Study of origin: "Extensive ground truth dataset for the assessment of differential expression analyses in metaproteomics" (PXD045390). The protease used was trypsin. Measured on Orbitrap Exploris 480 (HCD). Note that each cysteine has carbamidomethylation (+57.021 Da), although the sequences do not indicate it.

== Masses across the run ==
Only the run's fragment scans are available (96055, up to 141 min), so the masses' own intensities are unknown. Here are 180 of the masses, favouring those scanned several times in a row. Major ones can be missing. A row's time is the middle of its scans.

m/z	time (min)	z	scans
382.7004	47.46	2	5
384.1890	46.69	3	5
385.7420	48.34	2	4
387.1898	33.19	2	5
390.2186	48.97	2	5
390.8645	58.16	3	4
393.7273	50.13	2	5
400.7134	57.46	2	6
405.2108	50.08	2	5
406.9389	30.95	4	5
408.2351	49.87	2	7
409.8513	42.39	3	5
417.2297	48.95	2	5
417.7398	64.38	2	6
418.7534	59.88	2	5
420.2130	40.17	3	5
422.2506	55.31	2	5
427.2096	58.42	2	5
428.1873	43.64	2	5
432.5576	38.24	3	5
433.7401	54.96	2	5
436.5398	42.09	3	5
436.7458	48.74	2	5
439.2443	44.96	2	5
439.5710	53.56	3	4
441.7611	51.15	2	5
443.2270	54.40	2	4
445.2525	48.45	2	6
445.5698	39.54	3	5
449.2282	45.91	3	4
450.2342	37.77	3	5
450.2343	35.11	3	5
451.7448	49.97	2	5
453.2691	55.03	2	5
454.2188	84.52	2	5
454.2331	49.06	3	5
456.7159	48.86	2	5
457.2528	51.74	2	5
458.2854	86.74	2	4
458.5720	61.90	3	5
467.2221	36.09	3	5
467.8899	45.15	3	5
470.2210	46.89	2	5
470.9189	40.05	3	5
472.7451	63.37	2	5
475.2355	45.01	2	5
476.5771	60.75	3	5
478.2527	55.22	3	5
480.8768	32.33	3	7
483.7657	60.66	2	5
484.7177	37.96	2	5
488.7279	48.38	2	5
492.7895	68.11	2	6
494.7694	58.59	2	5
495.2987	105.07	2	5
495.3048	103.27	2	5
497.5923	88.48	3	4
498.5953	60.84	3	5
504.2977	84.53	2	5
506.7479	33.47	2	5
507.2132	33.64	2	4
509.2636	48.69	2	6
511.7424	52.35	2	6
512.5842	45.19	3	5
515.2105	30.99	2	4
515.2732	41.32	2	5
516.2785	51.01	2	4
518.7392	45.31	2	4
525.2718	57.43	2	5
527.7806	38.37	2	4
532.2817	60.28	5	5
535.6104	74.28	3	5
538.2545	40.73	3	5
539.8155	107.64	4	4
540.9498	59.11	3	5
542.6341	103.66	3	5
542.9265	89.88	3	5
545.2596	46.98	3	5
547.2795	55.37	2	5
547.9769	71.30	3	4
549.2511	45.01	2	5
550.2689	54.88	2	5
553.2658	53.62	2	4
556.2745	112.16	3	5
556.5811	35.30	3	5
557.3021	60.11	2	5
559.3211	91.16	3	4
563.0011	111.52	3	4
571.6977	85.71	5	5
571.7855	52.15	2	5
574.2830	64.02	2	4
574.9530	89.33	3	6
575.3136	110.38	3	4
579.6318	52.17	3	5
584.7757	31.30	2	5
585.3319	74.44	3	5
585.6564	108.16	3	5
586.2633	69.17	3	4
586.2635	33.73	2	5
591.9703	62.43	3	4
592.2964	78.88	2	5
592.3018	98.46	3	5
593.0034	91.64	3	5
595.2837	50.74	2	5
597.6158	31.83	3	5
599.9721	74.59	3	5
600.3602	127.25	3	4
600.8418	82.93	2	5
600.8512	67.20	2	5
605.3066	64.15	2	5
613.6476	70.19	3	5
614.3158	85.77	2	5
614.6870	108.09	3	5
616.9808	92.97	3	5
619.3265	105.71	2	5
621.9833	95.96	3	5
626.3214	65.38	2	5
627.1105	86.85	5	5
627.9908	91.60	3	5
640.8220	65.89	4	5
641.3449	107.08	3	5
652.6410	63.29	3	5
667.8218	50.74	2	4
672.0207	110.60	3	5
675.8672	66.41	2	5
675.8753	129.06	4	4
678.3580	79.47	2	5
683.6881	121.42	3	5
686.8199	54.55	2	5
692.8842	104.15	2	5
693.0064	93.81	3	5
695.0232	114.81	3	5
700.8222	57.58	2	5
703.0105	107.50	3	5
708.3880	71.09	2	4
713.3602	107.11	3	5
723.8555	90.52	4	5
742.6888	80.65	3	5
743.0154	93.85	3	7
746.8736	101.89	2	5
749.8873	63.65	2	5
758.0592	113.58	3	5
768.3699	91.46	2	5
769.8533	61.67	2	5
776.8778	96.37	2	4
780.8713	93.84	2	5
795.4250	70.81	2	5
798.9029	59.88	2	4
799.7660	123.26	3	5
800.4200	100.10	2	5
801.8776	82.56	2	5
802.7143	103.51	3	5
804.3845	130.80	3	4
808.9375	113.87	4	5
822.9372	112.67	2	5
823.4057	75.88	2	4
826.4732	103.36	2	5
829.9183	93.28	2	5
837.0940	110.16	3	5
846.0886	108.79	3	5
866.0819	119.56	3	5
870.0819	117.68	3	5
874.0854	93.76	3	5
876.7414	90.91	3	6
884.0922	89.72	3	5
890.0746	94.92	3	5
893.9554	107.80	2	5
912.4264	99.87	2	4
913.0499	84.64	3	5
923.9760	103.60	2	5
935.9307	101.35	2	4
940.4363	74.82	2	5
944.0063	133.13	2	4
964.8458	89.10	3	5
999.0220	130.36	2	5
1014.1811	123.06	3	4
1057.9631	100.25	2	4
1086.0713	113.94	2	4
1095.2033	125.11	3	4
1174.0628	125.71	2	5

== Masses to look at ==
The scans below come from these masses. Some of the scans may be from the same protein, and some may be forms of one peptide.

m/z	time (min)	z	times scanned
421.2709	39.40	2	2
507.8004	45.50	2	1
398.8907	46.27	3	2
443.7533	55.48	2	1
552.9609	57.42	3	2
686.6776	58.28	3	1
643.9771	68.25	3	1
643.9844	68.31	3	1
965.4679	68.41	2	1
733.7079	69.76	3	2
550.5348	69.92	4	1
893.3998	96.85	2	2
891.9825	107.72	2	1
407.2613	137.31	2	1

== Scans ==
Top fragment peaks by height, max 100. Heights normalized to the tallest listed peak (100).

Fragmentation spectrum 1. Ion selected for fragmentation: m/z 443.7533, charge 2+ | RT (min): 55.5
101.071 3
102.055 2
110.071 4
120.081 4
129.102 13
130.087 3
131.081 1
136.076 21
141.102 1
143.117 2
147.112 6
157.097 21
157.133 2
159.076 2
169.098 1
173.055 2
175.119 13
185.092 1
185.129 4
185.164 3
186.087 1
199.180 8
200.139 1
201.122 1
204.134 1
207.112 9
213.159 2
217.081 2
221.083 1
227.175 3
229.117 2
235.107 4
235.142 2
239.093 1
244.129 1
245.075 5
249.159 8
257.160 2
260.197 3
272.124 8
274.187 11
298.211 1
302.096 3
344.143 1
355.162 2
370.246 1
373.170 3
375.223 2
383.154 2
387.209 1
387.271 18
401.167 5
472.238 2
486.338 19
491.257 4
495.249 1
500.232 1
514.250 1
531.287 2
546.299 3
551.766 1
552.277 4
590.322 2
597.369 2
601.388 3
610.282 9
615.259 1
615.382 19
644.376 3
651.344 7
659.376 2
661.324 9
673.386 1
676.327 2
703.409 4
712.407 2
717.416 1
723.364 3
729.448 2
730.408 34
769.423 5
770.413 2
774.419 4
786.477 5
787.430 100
Matched peaks: {"y1+": 175.119, "y2+": 274.187, "y3+": 387.271, "y4+": 486.338, "y5+": 615.382, "y6+": 730.408, "y7+": 787.430, "b2+": 157.097, "b3+": 272.124, "b4+": 401.167, "b5+": 500.232, "y2-NH3+": 257.160, "y3-NH3+": 370.246, "y5-H2O+": 597.369, "y7-H2O+": 769.423, "b4-H2O+": 383.154, "a2+": 129.102, "a3+": 244.129, "a4+": 373.170, "a5+": 472.238, "int(GD)": 173.055, "int(VL-CO)": 185.164, "int(EV-CO)": 201.122, "int(VL)": 213.159, "int(DE-CO)": 217.081, "int(EV)": 229.117, "int(DE)": 245.075, "int(GDE)": 302.096, "int(DEV)": 344.143, "immonium E": 102.055}
Candidate: VGDEVLVR (confidence 99%)
Source protein: Transcriptional activator HlyU (RL1954, Q1MHW3, Rhizobium johnstonii)

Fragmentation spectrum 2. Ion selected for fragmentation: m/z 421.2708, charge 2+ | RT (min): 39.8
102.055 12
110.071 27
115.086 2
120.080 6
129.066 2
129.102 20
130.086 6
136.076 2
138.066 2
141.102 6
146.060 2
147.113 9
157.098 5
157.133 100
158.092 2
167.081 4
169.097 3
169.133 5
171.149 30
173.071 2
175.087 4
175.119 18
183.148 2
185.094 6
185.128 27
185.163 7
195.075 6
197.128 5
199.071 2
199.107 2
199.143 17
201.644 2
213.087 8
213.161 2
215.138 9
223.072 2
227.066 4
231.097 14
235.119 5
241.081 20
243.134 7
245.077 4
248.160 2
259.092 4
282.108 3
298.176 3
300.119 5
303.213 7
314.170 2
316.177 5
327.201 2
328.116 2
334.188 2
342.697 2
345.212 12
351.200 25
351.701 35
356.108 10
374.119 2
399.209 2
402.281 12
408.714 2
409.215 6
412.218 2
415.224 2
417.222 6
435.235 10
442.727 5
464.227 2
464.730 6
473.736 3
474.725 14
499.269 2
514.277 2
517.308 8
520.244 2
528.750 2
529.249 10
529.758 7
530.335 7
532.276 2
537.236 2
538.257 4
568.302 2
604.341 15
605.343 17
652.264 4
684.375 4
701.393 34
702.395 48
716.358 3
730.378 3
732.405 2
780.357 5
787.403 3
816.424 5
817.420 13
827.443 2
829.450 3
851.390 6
Matched peaks: no ion series assigned
Candidate: no confident match
Some peaks fit a peptide that may have been co-isolated: ALEEDPSDVKR/3 at m/z 420.21, with y1+ 175.119, b2+ 185.128, y2+ 303.213, b3+ 314.170, y3+ 402.281, y4+ 517.308, y5+ 604.341, y6+ 701.393, y7+ 816.424

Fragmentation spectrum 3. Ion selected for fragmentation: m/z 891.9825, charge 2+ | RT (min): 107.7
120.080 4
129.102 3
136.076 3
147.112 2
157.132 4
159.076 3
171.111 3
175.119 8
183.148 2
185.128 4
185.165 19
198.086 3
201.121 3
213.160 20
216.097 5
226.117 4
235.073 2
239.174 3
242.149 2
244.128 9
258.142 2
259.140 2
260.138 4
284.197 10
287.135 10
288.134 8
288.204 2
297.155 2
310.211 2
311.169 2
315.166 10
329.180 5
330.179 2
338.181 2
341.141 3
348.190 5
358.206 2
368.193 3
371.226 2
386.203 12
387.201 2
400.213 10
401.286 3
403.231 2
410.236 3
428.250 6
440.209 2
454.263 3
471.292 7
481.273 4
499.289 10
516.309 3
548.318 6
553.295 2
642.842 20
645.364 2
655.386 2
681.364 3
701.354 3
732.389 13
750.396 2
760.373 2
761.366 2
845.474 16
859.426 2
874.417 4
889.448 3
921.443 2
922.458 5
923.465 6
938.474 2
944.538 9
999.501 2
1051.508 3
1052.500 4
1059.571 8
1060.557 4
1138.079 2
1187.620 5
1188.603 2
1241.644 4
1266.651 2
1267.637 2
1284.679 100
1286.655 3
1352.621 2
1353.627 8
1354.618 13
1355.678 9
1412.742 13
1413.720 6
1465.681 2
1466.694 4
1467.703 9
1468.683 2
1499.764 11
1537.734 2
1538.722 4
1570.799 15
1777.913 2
Matched peaks: {"y1+": 175.119, "y2+": 288.204, "y3+": 401.286, "y4+": 516.309, "y5+": 645.364, "y6+": 732.389, "y7+": 845.474, "y8+": 944.538, "y9+": 1059.571, "y10+": 1187.620, "y11+": 1284.679, "y11++": 642.842, "y13+": 1412.742, "y14+": 1499.764, "y14++": 750.396, "y15+": 1570.799, "b2+": 213.160, "b3+": 284.197, "b4+": 371.226, "b5+": 428.250, "b6+": 499.289, "b13+": 1267.637, "y11-H2O+": 1266.651, "b5-H2O+": 410.236, "b6-H2O+": 481.273, "a2+": 185.165, "a6+": 471.292, "int(AS)": 159.076, "int(VA)": 171.111, "int(ASG-H2O)": 198.086, "int(LS)": 201.121, "int(ASG)": 216.097, "int(PQ)": 226.117, "int(VAS)": 258.142, "int(ASGA)": 287.135, "int(APQ)": 297.155, "int(VASG)": 315.166, "int(PQDVL)": 553.295}
Candidate: IVASGAPQDVLSEDLLR (confidence 99%)
Source protein: ABC transporter component (pRL120711, Q1M3A6, Rhizobium johnstonii)

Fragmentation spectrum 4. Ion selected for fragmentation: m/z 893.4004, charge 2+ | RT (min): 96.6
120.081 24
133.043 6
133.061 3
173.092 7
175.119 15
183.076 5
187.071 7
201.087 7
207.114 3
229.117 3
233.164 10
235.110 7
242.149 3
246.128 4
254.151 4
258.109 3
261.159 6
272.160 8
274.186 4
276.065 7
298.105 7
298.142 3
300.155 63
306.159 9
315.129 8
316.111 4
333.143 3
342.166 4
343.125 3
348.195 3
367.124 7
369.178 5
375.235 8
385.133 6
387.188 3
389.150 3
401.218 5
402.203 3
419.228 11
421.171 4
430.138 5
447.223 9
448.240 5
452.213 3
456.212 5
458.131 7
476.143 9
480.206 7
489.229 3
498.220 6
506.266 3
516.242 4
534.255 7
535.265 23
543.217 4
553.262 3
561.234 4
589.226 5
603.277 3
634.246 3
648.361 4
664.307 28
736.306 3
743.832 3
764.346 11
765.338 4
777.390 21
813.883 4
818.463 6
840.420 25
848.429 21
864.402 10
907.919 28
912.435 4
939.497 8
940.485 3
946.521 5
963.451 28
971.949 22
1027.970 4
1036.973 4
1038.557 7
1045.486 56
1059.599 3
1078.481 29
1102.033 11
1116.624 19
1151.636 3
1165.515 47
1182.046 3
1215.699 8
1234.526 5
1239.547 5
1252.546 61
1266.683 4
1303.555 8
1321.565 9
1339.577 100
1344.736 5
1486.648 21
Matched peaks: {"y1+": 175.119, "y2+": 274.186, "y3+": 375.235, "y4+": 535.265, "y5+": 664.307, "y6+": 777.390, "y7+": 848.429, "y8+": 963.451, "y9+": 1078.481, "y10+": 1165.515, "y11+": 1252.546, "y12+": 1339.577, "y13+": 1486.648, "y13++": 743.832, "b2+": 187.071, "b3+": 300.155, "b4+": 447.223, "b5+": 534.255, "y11-H2O+": 1234.526, "y12-H2O+": 1321.565, "b5-H2O+": 516.242, "b6-H2O+": 603.277, "a3+": 272.160, "a4+": 419.228, "int(FS-CO)": 207.114, "int(DL)": 229.117, "int(LF-CO)": 233.164, "int(FS)": 235.110, "int(LF)": 261.159, "immonium F": 120.081, "immonium C(cam)": 133.043}
Candidate: ADLFSSSDDALECTVR (confidence 50%); else ADLFSSSDDAIECTVR (confidence 50%)
Source protein: Transcriptional activator HlyU (RL1954, Q1MHW3, Rhizobium johnstonii)
Probably mixed in: EALQEVGLQGITVTEAK/2 at m/z 893.48, with b2+ 201.087, y4+ 448.240, y8+ 818.463, y9+ 946.521, y10+ 1059.599, y11+ 1116.624, y12+ 1215.699, y13+ 1344.736

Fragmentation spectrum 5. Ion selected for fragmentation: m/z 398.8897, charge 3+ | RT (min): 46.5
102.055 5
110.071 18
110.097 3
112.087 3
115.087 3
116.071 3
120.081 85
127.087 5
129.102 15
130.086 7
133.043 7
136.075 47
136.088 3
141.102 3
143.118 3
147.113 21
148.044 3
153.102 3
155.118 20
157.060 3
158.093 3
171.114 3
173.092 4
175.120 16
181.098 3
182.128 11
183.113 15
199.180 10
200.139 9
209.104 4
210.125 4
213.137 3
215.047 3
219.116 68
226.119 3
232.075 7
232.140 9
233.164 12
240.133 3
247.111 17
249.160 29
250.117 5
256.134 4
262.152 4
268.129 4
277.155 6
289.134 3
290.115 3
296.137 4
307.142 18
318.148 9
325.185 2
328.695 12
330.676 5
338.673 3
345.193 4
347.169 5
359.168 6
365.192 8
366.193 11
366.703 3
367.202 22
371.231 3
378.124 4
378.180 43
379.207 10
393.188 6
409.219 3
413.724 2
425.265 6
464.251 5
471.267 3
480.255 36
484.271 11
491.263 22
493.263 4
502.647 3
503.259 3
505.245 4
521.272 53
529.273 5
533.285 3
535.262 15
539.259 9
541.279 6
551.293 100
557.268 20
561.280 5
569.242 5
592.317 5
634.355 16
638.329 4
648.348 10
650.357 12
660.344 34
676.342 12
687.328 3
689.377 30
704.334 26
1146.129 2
Matched peaks: no ion series assigned
Candidate: not identified
Some peaks fit a peptide that may have been co-isolated: SDRPTFIACK/3 at m/z 398.87, with y1+ 147.113, y2+ 307.142, b3+ 359.168, y3+ 378.180, y4+ 491.263, b5+ 557.268, y5+ 638.329, b6+ 704.334

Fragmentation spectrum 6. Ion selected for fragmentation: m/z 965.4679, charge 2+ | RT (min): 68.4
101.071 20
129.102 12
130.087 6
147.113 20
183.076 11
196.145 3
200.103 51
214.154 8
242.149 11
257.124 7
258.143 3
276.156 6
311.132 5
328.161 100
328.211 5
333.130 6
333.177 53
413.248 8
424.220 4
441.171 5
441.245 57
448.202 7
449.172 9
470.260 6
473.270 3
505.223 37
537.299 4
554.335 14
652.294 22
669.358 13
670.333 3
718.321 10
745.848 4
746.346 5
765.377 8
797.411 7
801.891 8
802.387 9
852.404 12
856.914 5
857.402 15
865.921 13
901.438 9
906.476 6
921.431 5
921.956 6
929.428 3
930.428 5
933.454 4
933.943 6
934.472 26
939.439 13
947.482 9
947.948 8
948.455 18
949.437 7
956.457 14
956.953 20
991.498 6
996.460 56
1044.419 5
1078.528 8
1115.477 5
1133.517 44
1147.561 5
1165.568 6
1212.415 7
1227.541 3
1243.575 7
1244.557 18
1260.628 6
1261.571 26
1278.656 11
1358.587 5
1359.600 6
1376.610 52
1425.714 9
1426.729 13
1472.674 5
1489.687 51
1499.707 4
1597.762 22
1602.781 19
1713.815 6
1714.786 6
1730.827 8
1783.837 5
Matched peaks: {"y1+": 147.113, "y2+": 276.156, "y3+": 333.177, "y4+": 448.202, "y5+": 505.223, "y6+": 652.294, "y7+": 765.377, "y8+": 852.404, "y9+": 939.439, "y10+": 996.460, "y11+": 1133.517, "y12+": 1261.571, "y13+": 1376.610, "y14+": 1489.687, "y15+": 1602.781, "y15++": 801.891, "y16+": 1730.827, "y16++": 865.921, "b2+": 200.103, "b3+": 328.161, "b4+": 441.245, "b5+": 554.335, "b6+": 669.358, "b7+": 797.411, "b8+": 934.472, "b9+": 991.498, "b10+": 1078.528, "b11+": 1165.568, "b12+": 1278.656, "b13+": 1425.714, "b15+": 1597.762, "b17+": 1783.837, "y1-H2O+": 129.102, "y1-NH3+": 130.087, "y2-H2O+": 258.143, "y9-H2O+": 921.431, "y12-H2O+": 1243.575, "y12-NH3+": 1244.557, "y13-H2O+": 1358.587, "y13-NH3+": 1359.600, "y14-NH3+": 1472.674, "y16-NH3+": 1713.815, "y16-H2O++": 856.914, "y16-NH3++": 857.402, "b2-NH3+": 183.076, "b3-NH3+": 311.132, "b4-NH3+": 424.220, "b5-NH3+": 537.299, "b11-H2O+": 1147.561, "b12-H2O+": 1260.628, "a4+": 413.248, "a8+": 906.476, "p-H2O++": 956.457, "p-NH3++": 956.953, "int(QI-CO)": 214.154, "int(QI)": 242.149, "int(QQ)": 257.124, "int(QIID)": 470.260, "immonium Q": 101.071, "y15++ isotope": 802.387, "b13+ isotope": 1426.729}
Candidate: AQQIIDQHGSSLFGDGEK (confidence 99%)
Source protein: Transcriptional activator HlyU (RL1954, Q1MHW3, Rhizobium johnstonii)

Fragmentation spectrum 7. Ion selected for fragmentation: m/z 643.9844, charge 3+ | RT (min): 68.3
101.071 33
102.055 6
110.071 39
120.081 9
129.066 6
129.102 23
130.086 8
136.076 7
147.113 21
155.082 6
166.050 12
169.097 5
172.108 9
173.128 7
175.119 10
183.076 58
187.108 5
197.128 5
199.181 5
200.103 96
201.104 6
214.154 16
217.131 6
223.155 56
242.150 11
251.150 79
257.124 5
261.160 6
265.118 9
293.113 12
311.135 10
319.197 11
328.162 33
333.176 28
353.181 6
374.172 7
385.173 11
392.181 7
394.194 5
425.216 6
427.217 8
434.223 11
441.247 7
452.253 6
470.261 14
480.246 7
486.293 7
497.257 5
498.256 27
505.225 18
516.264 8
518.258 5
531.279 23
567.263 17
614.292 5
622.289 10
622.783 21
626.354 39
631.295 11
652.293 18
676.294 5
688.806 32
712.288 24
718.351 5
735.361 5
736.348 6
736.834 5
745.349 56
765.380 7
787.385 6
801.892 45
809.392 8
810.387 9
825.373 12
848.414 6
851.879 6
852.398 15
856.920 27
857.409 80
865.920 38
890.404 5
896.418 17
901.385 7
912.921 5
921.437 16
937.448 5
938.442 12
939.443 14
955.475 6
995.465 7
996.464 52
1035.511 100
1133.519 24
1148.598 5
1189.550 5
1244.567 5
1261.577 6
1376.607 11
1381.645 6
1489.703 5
Same neutral mass as scan 6, at another charge and at about the same time. Recurring here: scan 6's y9+, y10+, y11+, y12+, y13+, y14+, y15++ and y16++.
Matched peaks: {"y1+": 147.113, "y3+": 333.176, "y5+": 505.225, "y6+": 652.293, "y7+": 765.380, "y9+": 939.443, "y10+": 996.464, "y11+": 1133.519, "y11++": 567.263, "y12+": 1261.577, "y12++": 631.295, "y13+": 1376.607, "y13++": 688.806, "y14+": 1489.703, "y14++": 745.349, "y15++": 801.892, "y16++": 865.920, "b2+": 200.103, "b3+": 328.162, "b4+": 441.247, "y1-H2O+": 129.102, "y1-NH3+": 130.086, "y9-H2O+": 921.437, "y12-H2O++": 622.289, "y12-NH3++": 622.783, "y14-H2O++": 736.348, "y14-NH3++": 736.834, "y16-H2O++": 856.920, "y16-NH3++": 857.409, "b2-NH3+": 183.076, "b3-NH3+": 311.135, "a2+": 172.108, "int(QI-CO)": 214.154, "int(QI)": 242.150, "int(QQ)": 257.124, "int(LF)": 261.160, "int(QIID)": 470.261, "immonium Q": 101.071, "immonium E": 102.055, "immonium H": 110.071, "immonium F": 120.081, "b2+ isotope": 201.104}
Candidate: AQQIIDQHGSSLFGDGEK (confidence 99%)
Source protein: Transcriptional activator HlyU (RL1954, Q1MHW3, Rhizobium johnstonii)

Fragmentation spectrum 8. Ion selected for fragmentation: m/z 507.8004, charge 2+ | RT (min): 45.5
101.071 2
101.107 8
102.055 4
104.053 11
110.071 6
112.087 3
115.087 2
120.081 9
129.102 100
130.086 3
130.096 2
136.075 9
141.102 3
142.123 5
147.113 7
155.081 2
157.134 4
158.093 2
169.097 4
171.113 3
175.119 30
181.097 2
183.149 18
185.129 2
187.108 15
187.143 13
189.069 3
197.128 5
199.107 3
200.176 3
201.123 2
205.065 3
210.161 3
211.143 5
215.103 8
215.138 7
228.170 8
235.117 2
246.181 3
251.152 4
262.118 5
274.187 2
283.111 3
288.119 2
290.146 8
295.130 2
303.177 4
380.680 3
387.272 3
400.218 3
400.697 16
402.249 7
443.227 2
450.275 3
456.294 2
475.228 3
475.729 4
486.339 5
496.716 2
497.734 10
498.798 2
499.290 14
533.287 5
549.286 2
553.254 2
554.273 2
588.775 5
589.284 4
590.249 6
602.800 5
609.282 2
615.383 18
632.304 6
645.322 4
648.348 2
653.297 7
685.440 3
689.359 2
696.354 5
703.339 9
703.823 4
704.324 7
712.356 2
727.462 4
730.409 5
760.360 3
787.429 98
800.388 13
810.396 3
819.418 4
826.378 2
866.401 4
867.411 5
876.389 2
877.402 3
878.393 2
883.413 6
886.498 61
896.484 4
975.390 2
Against scan 1, the neutral mass is about 128.09 Da heavier. Shared peaks include that scan's y1+, y2+, y3+, y4+, y5+, y6+ and y7+. Moved by the same mass: scan 1's b3+ to 400.218 (b4+ here).
Matched peaks: {"y1+": 175.119, "y2+": 274.187, "y3+": 387.272, "y4+": 486.339, "y5+": 615.383, "y6+": 730.409, "y7+": 787.429, "y8+": 886.498, "b2+": 228.170, "b4+": 400.218, "y1-NH3+": 158.093, "b2-H2O+": 210.161, "b2-NH3+": 211.143, "a1+": 101.107, "a2+": 200.176, "p-H2O++": 498.798, "p-NH3++": 499.290, "immonium E": 102.055, "immonium R-NH3": 112.087}
Candidate: KVGDEVLVR (confidence 99%)
Source protein: Transcriptional activator HlyU (RL1954, Q1MHW3, Rhizobium johnstonii)
Probably mixed in: M(ox)GNYMVQR/2 at m/z 507.73, with b2+ 205.065, y2+ 303.177, y4+ 533.287, y5+ 696.354, y6+ 810.396, y7+ 867.411

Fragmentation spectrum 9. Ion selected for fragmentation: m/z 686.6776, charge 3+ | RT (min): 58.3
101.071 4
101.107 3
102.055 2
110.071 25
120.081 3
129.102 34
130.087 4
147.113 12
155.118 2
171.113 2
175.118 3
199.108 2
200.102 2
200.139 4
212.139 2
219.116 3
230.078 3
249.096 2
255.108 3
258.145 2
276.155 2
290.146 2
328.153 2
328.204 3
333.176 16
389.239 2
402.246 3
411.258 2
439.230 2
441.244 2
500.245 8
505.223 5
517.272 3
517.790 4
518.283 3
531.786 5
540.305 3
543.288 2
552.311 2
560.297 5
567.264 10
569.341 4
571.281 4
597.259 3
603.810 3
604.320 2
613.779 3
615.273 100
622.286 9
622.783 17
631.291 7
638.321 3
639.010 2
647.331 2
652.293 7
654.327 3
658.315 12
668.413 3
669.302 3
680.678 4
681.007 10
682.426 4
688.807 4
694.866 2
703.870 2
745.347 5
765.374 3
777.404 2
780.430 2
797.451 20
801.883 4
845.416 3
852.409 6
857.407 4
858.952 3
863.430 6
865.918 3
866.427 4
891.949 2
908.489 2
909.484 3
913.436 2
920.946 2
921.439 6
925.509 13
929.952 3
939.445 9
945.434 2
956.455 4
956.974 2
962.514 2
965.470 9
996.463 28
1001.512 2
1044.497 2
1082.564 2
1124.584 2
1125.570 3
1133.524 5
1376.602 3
Against scan 7, this peptide measures about 128.08 Da heavier. Shared peaks include that scan's y11+, y11++, y12++, y13+, y13++, y14++, y15++ and y16++. Shifted by that mass: scan 7's b4+ to 569.341 (b5+ here).
Matched peaks: {"y1+": 147.113, "y2+": 276.155, "y3+": 333.176, "y5+": 505.223, "y6+": 652.293, "y7+": 765.374, "y8+": 852.409, "y9+": 939.445, "y10+": 996.463, "y11+": 1133.524, "y11++": 567.264, "y12++": 631.291, "y13+": 1376.602, "y13++": 688.807, "y14++": 745.347, "y15++": 801.883, "y16++": 865.918, "y17++": 929.952, "y18++": 965.470, "b2+": 200.139, "b5+": 569.341, "b6+": 682.426, "b7+": 797.451, "b8+": 925.509, "b9++": 531.786, "b10++": 560.297, "b11++": 603.810, "b12++": 647.331, "b13++": 703.870, "b14++": 777.404, "b16++": 863.430, "b17++": 891.949, "b18++": 956.455, "y1-H2O+": 129.102, "y1-NH3+": 130.087, "y2-H2O+": 258.145, "y9-H2O+": 921.439, "y12-H2O++": 622.286, "y12-NH3++": 622.783, "y16-NH3++": 857.407, "y17-H2O++": 920.946, "b4-NH3+": 439.230, "b5-NH3+": 552.311, "b7-NH3+": 780.430, "b8-NH3+": 908.489, "b12-H2O++": 638.321, "b13-H2O++": 694.866, "a1+": 101.107, "p-H2O+++": 680.678, "p-NH3+++": 681.007, "int(AQ)": 200.102, "int(GDG)": 230.078, "int(AQQI)": 441.244, "immonium Q": 101.071, "immonium E": 102.055, "immonium H": 110.071, "immonium F": 120.081, "y16++ isotope": 866.427}
Candidate: KAQQIIDQHGSSLFGDGEK (confidence 99%)
Source protein: Transcriptional activator HlyU (RL1954, Q1MHW3, Rhizobium johnstonii)

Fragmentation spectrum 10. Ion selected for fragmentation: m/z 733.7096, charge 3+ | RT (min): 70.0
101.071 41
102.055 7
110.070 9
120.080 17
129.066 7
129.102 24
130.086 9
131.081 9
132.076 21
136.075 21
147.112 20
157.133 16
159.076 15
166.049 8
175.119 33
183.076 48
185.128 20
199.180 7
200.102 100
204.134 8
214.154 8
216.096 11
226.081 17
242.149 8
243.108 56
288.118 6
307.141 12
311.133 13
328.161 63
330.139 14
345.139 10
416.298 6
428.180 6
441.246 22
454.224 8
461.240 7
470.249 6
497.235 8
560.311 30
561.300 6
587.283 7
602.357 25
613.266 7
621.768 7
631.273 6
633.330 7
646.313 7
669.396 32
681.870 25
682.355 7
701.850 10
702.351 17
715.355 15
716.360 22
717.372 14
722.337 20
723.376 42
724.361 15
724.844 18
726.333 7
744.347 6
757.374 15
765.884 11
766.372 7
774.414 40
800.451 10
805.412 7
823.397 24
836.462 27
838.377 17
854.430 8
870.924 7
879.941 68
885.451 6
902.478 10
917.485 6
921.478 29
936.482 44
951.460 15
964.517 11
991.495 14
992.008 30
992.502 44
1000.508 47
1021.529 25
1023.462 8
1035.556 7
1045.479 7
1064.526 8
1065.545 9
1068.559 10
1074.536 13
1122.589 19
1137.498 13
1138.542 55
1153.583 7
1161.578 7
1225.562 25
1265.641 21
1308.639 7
Compared with scan 7, the neutral mass is about 269.18 Da heavier. Shared peaks include that scan's b2+, b3+ and b4+. Moved by the same mass: that scan's y1+ to 416.298 (y3+ here), y3+ to 602.357 (y5+ here), y5+ to 774.414 (y7+ here), y6+ to 921.478 (y8+ here), y10+ to 1265.641 (y12+ here).
Matched peaks: {"y1+": 175.119, "y3+": 416.298, "y5+": 602.357, "y7+": 774.414, "y8+": 921.478, "y8++": 461.240, "y10++": 561.300, "y12+": 1265.641, "y12++": 633.330, "y13++": 701.850, "y14++": 765.884, "y15++": 823.397, "y16++": 879.941, "y17++": 936.482, "y18++": 1000.508, "y19++": 1064.526, "b2+": 200.102, "b3+": 328.161, "b4+": 441.246, "b9+": 991.495, "y7-NH3+": 757.374, "y16-H2O++": 870.924, "y18-NH3++": 992.008, "b2-NH3+": 183.076, "b3-NH3+": 311.133, "immonium Q": 101.071, "immonium E": 102.055, "immonium H": 110.070, "immonium F": 120.080, "y13++ isotope": 702.351, "y18-NH3++ isotope": 992.502}
Candidate: AQQIIDQHGSSLFGDGEKLR (confidence 99%)
Source protein: Transcriptional activator HlyU (RL1954, Q1MHW3, Rhizobium johnstonii)

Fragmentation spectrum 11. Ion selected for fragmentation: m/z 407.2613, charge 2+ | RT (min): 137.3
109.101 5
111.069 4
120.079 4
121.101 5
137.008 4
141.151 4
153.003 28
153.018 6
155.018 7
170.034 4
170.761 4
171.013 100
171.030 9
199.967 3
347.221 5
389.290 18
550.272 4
Matched peaks: no ion series assigned
Candidate: no confident match

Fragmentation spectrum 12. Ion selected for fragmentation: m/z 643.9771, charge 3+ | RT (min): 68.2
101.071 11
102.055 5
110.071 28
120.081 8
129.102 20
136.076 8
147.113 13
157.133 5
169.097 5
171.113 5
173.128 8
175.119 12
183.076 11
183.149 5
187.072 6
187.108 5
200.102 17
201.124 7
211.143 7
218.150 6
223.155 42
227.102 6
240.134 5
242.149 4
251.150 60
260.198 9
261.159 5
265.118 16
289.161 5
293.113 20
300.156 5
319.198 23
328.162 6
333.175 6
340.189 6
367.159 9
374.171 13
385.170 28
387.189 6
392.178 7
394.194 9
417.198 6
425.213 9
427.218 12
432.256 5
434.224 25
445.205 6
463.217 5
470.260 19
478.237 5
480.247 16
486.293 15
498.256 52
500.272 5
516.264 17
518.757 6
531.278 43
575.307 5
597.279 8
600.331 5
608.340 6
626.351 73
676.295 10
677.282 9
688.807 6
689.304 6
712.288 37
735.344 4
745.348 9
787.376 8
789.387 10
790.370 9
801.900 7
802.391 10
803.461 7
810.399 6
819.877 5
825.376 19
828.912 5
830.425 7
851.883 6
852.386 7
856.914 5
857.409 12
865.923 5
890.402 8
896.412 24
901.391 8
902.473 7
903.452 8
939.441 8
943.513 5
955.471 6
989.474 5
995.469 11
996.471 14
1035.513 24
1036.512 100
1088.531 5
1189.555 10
Same neutral mass as scan 6, in a different charge state and at about the same time. The peaks in common include that scan's b2+, b3+, y1+, y3+, y9+, y10+, y15++ and y16++.
Matched peaks: {"y1+": 147.113, "y3+": 333.175, "y9+": 939.441, "y10+": 996.471, "y13++": 688.807, "y14++": 745.348, "y15++": 801.900, "y16++": 865.923, "b2+": 200.102, "b3+": 328.162, "y1-H2O+": 129.102, "y16-H2O++": 856.914, "y16-NH3++": 857.409, "b2-NH3+": 183.076, "b15-H2O++": 790.370, "immonium Q": 101.071, "immonium E": 102.055, "immonium H": 110.071, "immonium F": 120.081, "y13++ isotope": 689.304}
Candidate: AQQIIDQHGSSLFGDGEK (confidence 90%)
Source protein: Transcriptional activator HlyU (RL1954, Q1MHW3, Rhizobium johnstonii)

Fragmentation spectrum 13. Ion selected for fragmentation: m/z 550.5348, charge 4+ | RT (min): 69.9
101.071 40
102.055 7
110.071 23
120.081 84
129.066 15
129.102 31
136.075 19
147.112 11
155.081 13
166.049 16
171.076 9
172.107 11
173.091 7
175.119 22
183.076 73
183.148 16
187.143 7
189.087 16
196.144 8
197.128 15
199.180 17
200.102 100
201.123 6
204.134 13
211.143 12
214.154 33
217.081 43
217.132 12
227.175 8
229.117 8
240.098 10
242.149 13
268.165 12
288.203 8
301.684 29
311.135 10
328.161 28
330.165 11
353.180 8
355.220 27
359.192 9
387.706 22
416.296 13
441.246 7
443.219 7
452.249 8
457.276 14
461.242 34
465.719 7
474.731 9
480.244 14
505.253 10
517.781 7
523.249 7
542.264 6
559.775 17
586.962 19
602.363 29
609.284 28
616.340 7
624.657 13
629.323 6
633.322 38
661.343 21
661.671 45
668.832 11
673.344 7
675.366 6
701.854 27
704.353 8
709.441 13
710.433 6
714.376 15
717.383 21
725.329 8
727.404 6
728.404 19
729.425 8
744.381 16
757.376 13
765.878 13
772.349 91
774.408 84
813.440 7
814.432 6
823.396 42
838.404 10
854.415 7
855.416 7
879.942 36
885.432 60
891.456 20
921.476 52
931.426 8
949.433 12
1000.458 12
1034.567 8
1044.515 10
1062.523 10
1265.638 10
The same neutral mass as scan 10, at another charge and at about the same time. Shared peaks include that scan's y8+, y8++, y12+, y12++, y13++, y14++, y15++ and y16++.
Matched peaks: {"y1+": 175.119, "y2+": 288.203, "y3+": 416.296, "y5+": 602.363, "y5++": 301.684, "y6+": 717.383, "y6++": 359.192, "y7+": 774.408, "y7++": 387.706, "y8+": 921.476, "y8++": 461.242, "y9+": 1034.567, "y9++": 517.781, "y12+": 1265.638, "y12++": 633.322, "y13++": 701.854, "y14++": 765.878, "y15++": 823.396, "y16++": 879.942, "y16+++": 586.962, "y17+++": 624.657, "b2+": 200.102, "b3+": 328.161, "b4+": 441.246, "y7-NH3+": 757.376, "b2-NH3+": 183.076, "b3-NH3+": 311.135, "b13-H2O++": 704.353, "a2+": 172.107, "int(II-CO)": 199.180, "int(SL)": 201.123, "int(QI-CO)": 214.154, "int(II)": 227.175, "int(ID)": 229.117, "int(QI)": 242.149, "immonium Q": 101.071, "immonium E": 102.055, "immonium H": 110.071, "immonium F": 120.081}
Candidate: AQQIIDQHGSSLFGDGEKLR (confidence 99%)
Source protein: Transcriptional activator HlyU (RL1954, Q1MHW3, Rhizobium johnstonii)
Probably mixed in: TDIYEFEGK/2 at m/z 551.26, with y1+ 147.112, y2+ 204.134, b2+ 217.081, b3+ 330.165, y4+ 480.244, y5+ 609.284, y6+ 772.349, y7+ 885.432, y8+ 1000.458

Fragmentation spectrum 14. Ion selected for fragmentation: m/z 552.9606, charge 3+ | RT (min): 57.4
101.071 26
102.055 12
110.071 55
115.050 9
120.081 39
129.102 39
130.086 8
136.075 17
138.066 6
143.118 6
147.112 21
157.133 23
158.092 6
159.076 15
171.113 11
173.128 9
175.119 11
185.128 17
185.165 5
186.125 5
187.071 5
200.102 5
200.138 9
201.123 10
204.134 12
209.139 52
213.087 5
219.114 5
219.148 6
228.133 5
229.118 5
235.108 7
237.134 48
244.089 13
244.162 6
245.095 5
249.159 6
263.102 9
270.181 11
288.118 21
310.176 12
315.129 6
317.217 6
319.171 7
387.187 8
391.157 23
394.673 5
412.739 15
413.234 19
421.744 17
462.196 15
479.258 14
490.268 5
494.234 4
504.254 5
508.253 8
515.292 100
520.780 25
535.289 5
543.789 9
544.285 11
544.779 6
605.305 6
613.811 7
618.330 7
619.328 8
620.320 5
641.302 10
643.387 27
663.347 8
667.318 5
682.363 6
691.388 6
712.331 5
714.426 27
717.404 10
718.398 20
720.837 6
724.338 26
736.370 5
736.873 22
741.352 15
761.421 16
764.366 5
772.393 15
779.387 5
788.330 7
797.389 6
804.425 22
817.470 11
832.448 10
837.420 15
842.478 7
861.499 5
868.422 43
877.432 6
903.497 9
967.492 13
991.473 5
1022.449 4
Matched peaks: {"y1+": 147.112, "y7+": 761.421, "y8+": 832.448, "y11++": 613.811, "y12++": 663.347, "y13++": 736.873, "y14++": 772.393, "b2+": 185.128, "y1-H2O+": 129.102, "y1-NH3+": 130.086, "y11-NH3++": 605.305, "a2+": 157.133, "immonium Q": 101.071, "immonium E": 102.055, "immonium H": 110.071, "immonium F": 120.081}
Candidate: IAFVEQHATTNANLK (confidence 99%)
Source protein: ABC transporter component (pRL120711, Q1M3A6, Rhizobium johnstonii)
Probably mixed in: HVADAFM(ox)LGK/2 at m/z 552.78, with y2+ 204.134, b2+ 237.134, y3+ 317.217, b5+ 494.234, b6+ 641.302, y7+ 797.389, y8+ 868.422, y9+ 967.492

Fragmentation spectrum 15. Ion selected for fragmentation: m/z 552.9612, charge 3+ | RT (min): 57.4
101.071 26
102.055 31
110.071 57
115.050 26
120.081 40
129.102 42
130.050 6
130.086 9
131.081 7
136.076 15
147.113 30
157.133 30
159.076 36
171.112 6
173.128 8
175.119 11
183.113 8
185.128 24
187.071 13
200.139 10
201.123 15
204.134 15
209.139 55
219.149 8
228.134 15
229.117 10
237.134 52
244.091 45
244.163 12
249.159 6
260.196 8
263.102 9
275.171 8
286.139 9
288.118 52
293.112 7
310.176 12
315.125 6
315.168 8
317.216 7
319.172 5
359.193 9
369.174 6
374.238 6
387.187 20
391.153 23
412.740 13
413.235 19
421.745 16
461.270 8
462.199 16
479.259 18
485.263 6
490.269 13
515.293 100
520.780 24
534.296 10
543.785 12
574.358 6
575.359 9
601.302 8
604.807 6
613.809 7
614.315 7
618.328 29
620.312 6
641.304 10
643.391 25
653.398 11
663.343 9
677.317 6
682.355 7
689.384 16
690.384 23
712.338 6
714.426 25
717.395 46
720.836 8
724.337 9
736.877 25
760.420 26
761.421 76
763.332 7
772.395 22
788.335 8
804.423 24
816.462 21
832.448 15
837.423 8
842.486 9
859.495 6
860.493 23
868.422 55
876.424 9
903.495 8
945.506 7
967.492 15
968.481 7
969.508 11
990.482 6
The same precursor as scan 14 and at about the same time. Recurring here: scan 14's b2+, y1+, y7+, y8+, y11++, y12++, y13++ and y14++.
Matched peaks: {"y1+": 147.113, "y2+": 260.196, "y3+": 374.238, "y7+": 761.421, "y8+": 832.448, "y9+": 969.508, "y9++": 485.263, "y11++": 613.809, "y12++": 663.343, "y13++": 736.877, "y14++": 772.395, "b2+": 185.128, "y1-H2O+": 129.102, "y1-NH3+": 130.086, "y11-H2O++": 604.807, "a2+": 157.133, "immonium Q": 101.071, "immonium E": 102.055, "immonium H": 110.071, "immonium F": 120.081}
Candidate: IAFVEQHATTNANLK (confidence 99%)
Source protein: ABC transporter component (pRL120711, Q1M3A6, Rhizobium johnstonii)
Probably mixed in: TGEVVQVM(ox)PK/2 at m/z 552.29, with b2+ 159.076, y2+ 244.163, b3+ 288.118, b4+ 387.187, y4+ 490.269, b6+ 614.315, y5+ 618.328, y6+ 717.395, y7+ 816.462, y8+ 945.506

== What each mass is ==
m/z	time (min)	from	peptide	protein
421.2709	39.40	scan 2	unknown	-
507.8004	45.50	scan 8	KVGDEVLVR	Transcriptional activator HlyU (Q1MHW3)
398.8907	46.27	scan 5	unknown	-
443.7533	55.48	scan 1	VGDEVLVR	Transcriptional activator HlyU (Q1MHW3)
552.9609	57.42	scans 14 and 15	IAFVEQHATTNANLK	ABC transporter component (Q1M3A6)
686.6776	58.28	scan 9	KAQQIIDQHGSSLFGDGEK	Transcriptional activator HlyU (Q1MHW3)
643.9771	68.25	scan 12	AQQIIDQHGSSLFGDGEK	Transcriptional activator HlyU (Q1MHW3)
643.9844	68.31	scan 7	AQQIIDQHGSSLFGDGEK	Transcriptional activator HlyU (Q1MHW3)
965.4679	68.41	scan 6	AQQIIDQHGSSLFGDGEK	Transcriptional activator HlyU (Q1MHW3)
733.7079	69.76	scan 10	AQQIIDQHGSSLFGDGEKLR	Transcriptional activator HlyU (Q1MHW3)
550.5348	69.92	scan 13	AQQIIDQHGSSLFGDGEKLR	Transcriptional activator HlyU (Q1MHW3)
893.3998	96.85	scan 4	ADLFSSSDDALECTVR (I or L uncertain)	Transcriptional activator HlyU (Q1MHW3)
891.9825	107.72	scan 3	IVASGAPQDVLSEDLLR	ABC transporter component (Q1M3A6)
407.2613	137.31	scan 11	unknown	-

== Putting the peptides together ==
- Scans 1, 4, 6, 7, 8, 9, 10, 12 and 13: 6 peptides of Transcriptional activator HlyU (RL1954, Q1MHW3, Rhizobium johnstonii). These scans cover residues 57-65 and 70-106 of its 108 residues.
- Scans 3, 14 and 15: 2 peptides of ABC transporter component (pRL120711, Q1M3A6, Rhizobium johnstonii). These scans cover residues 78-92 and 213-229 of its 253 residues.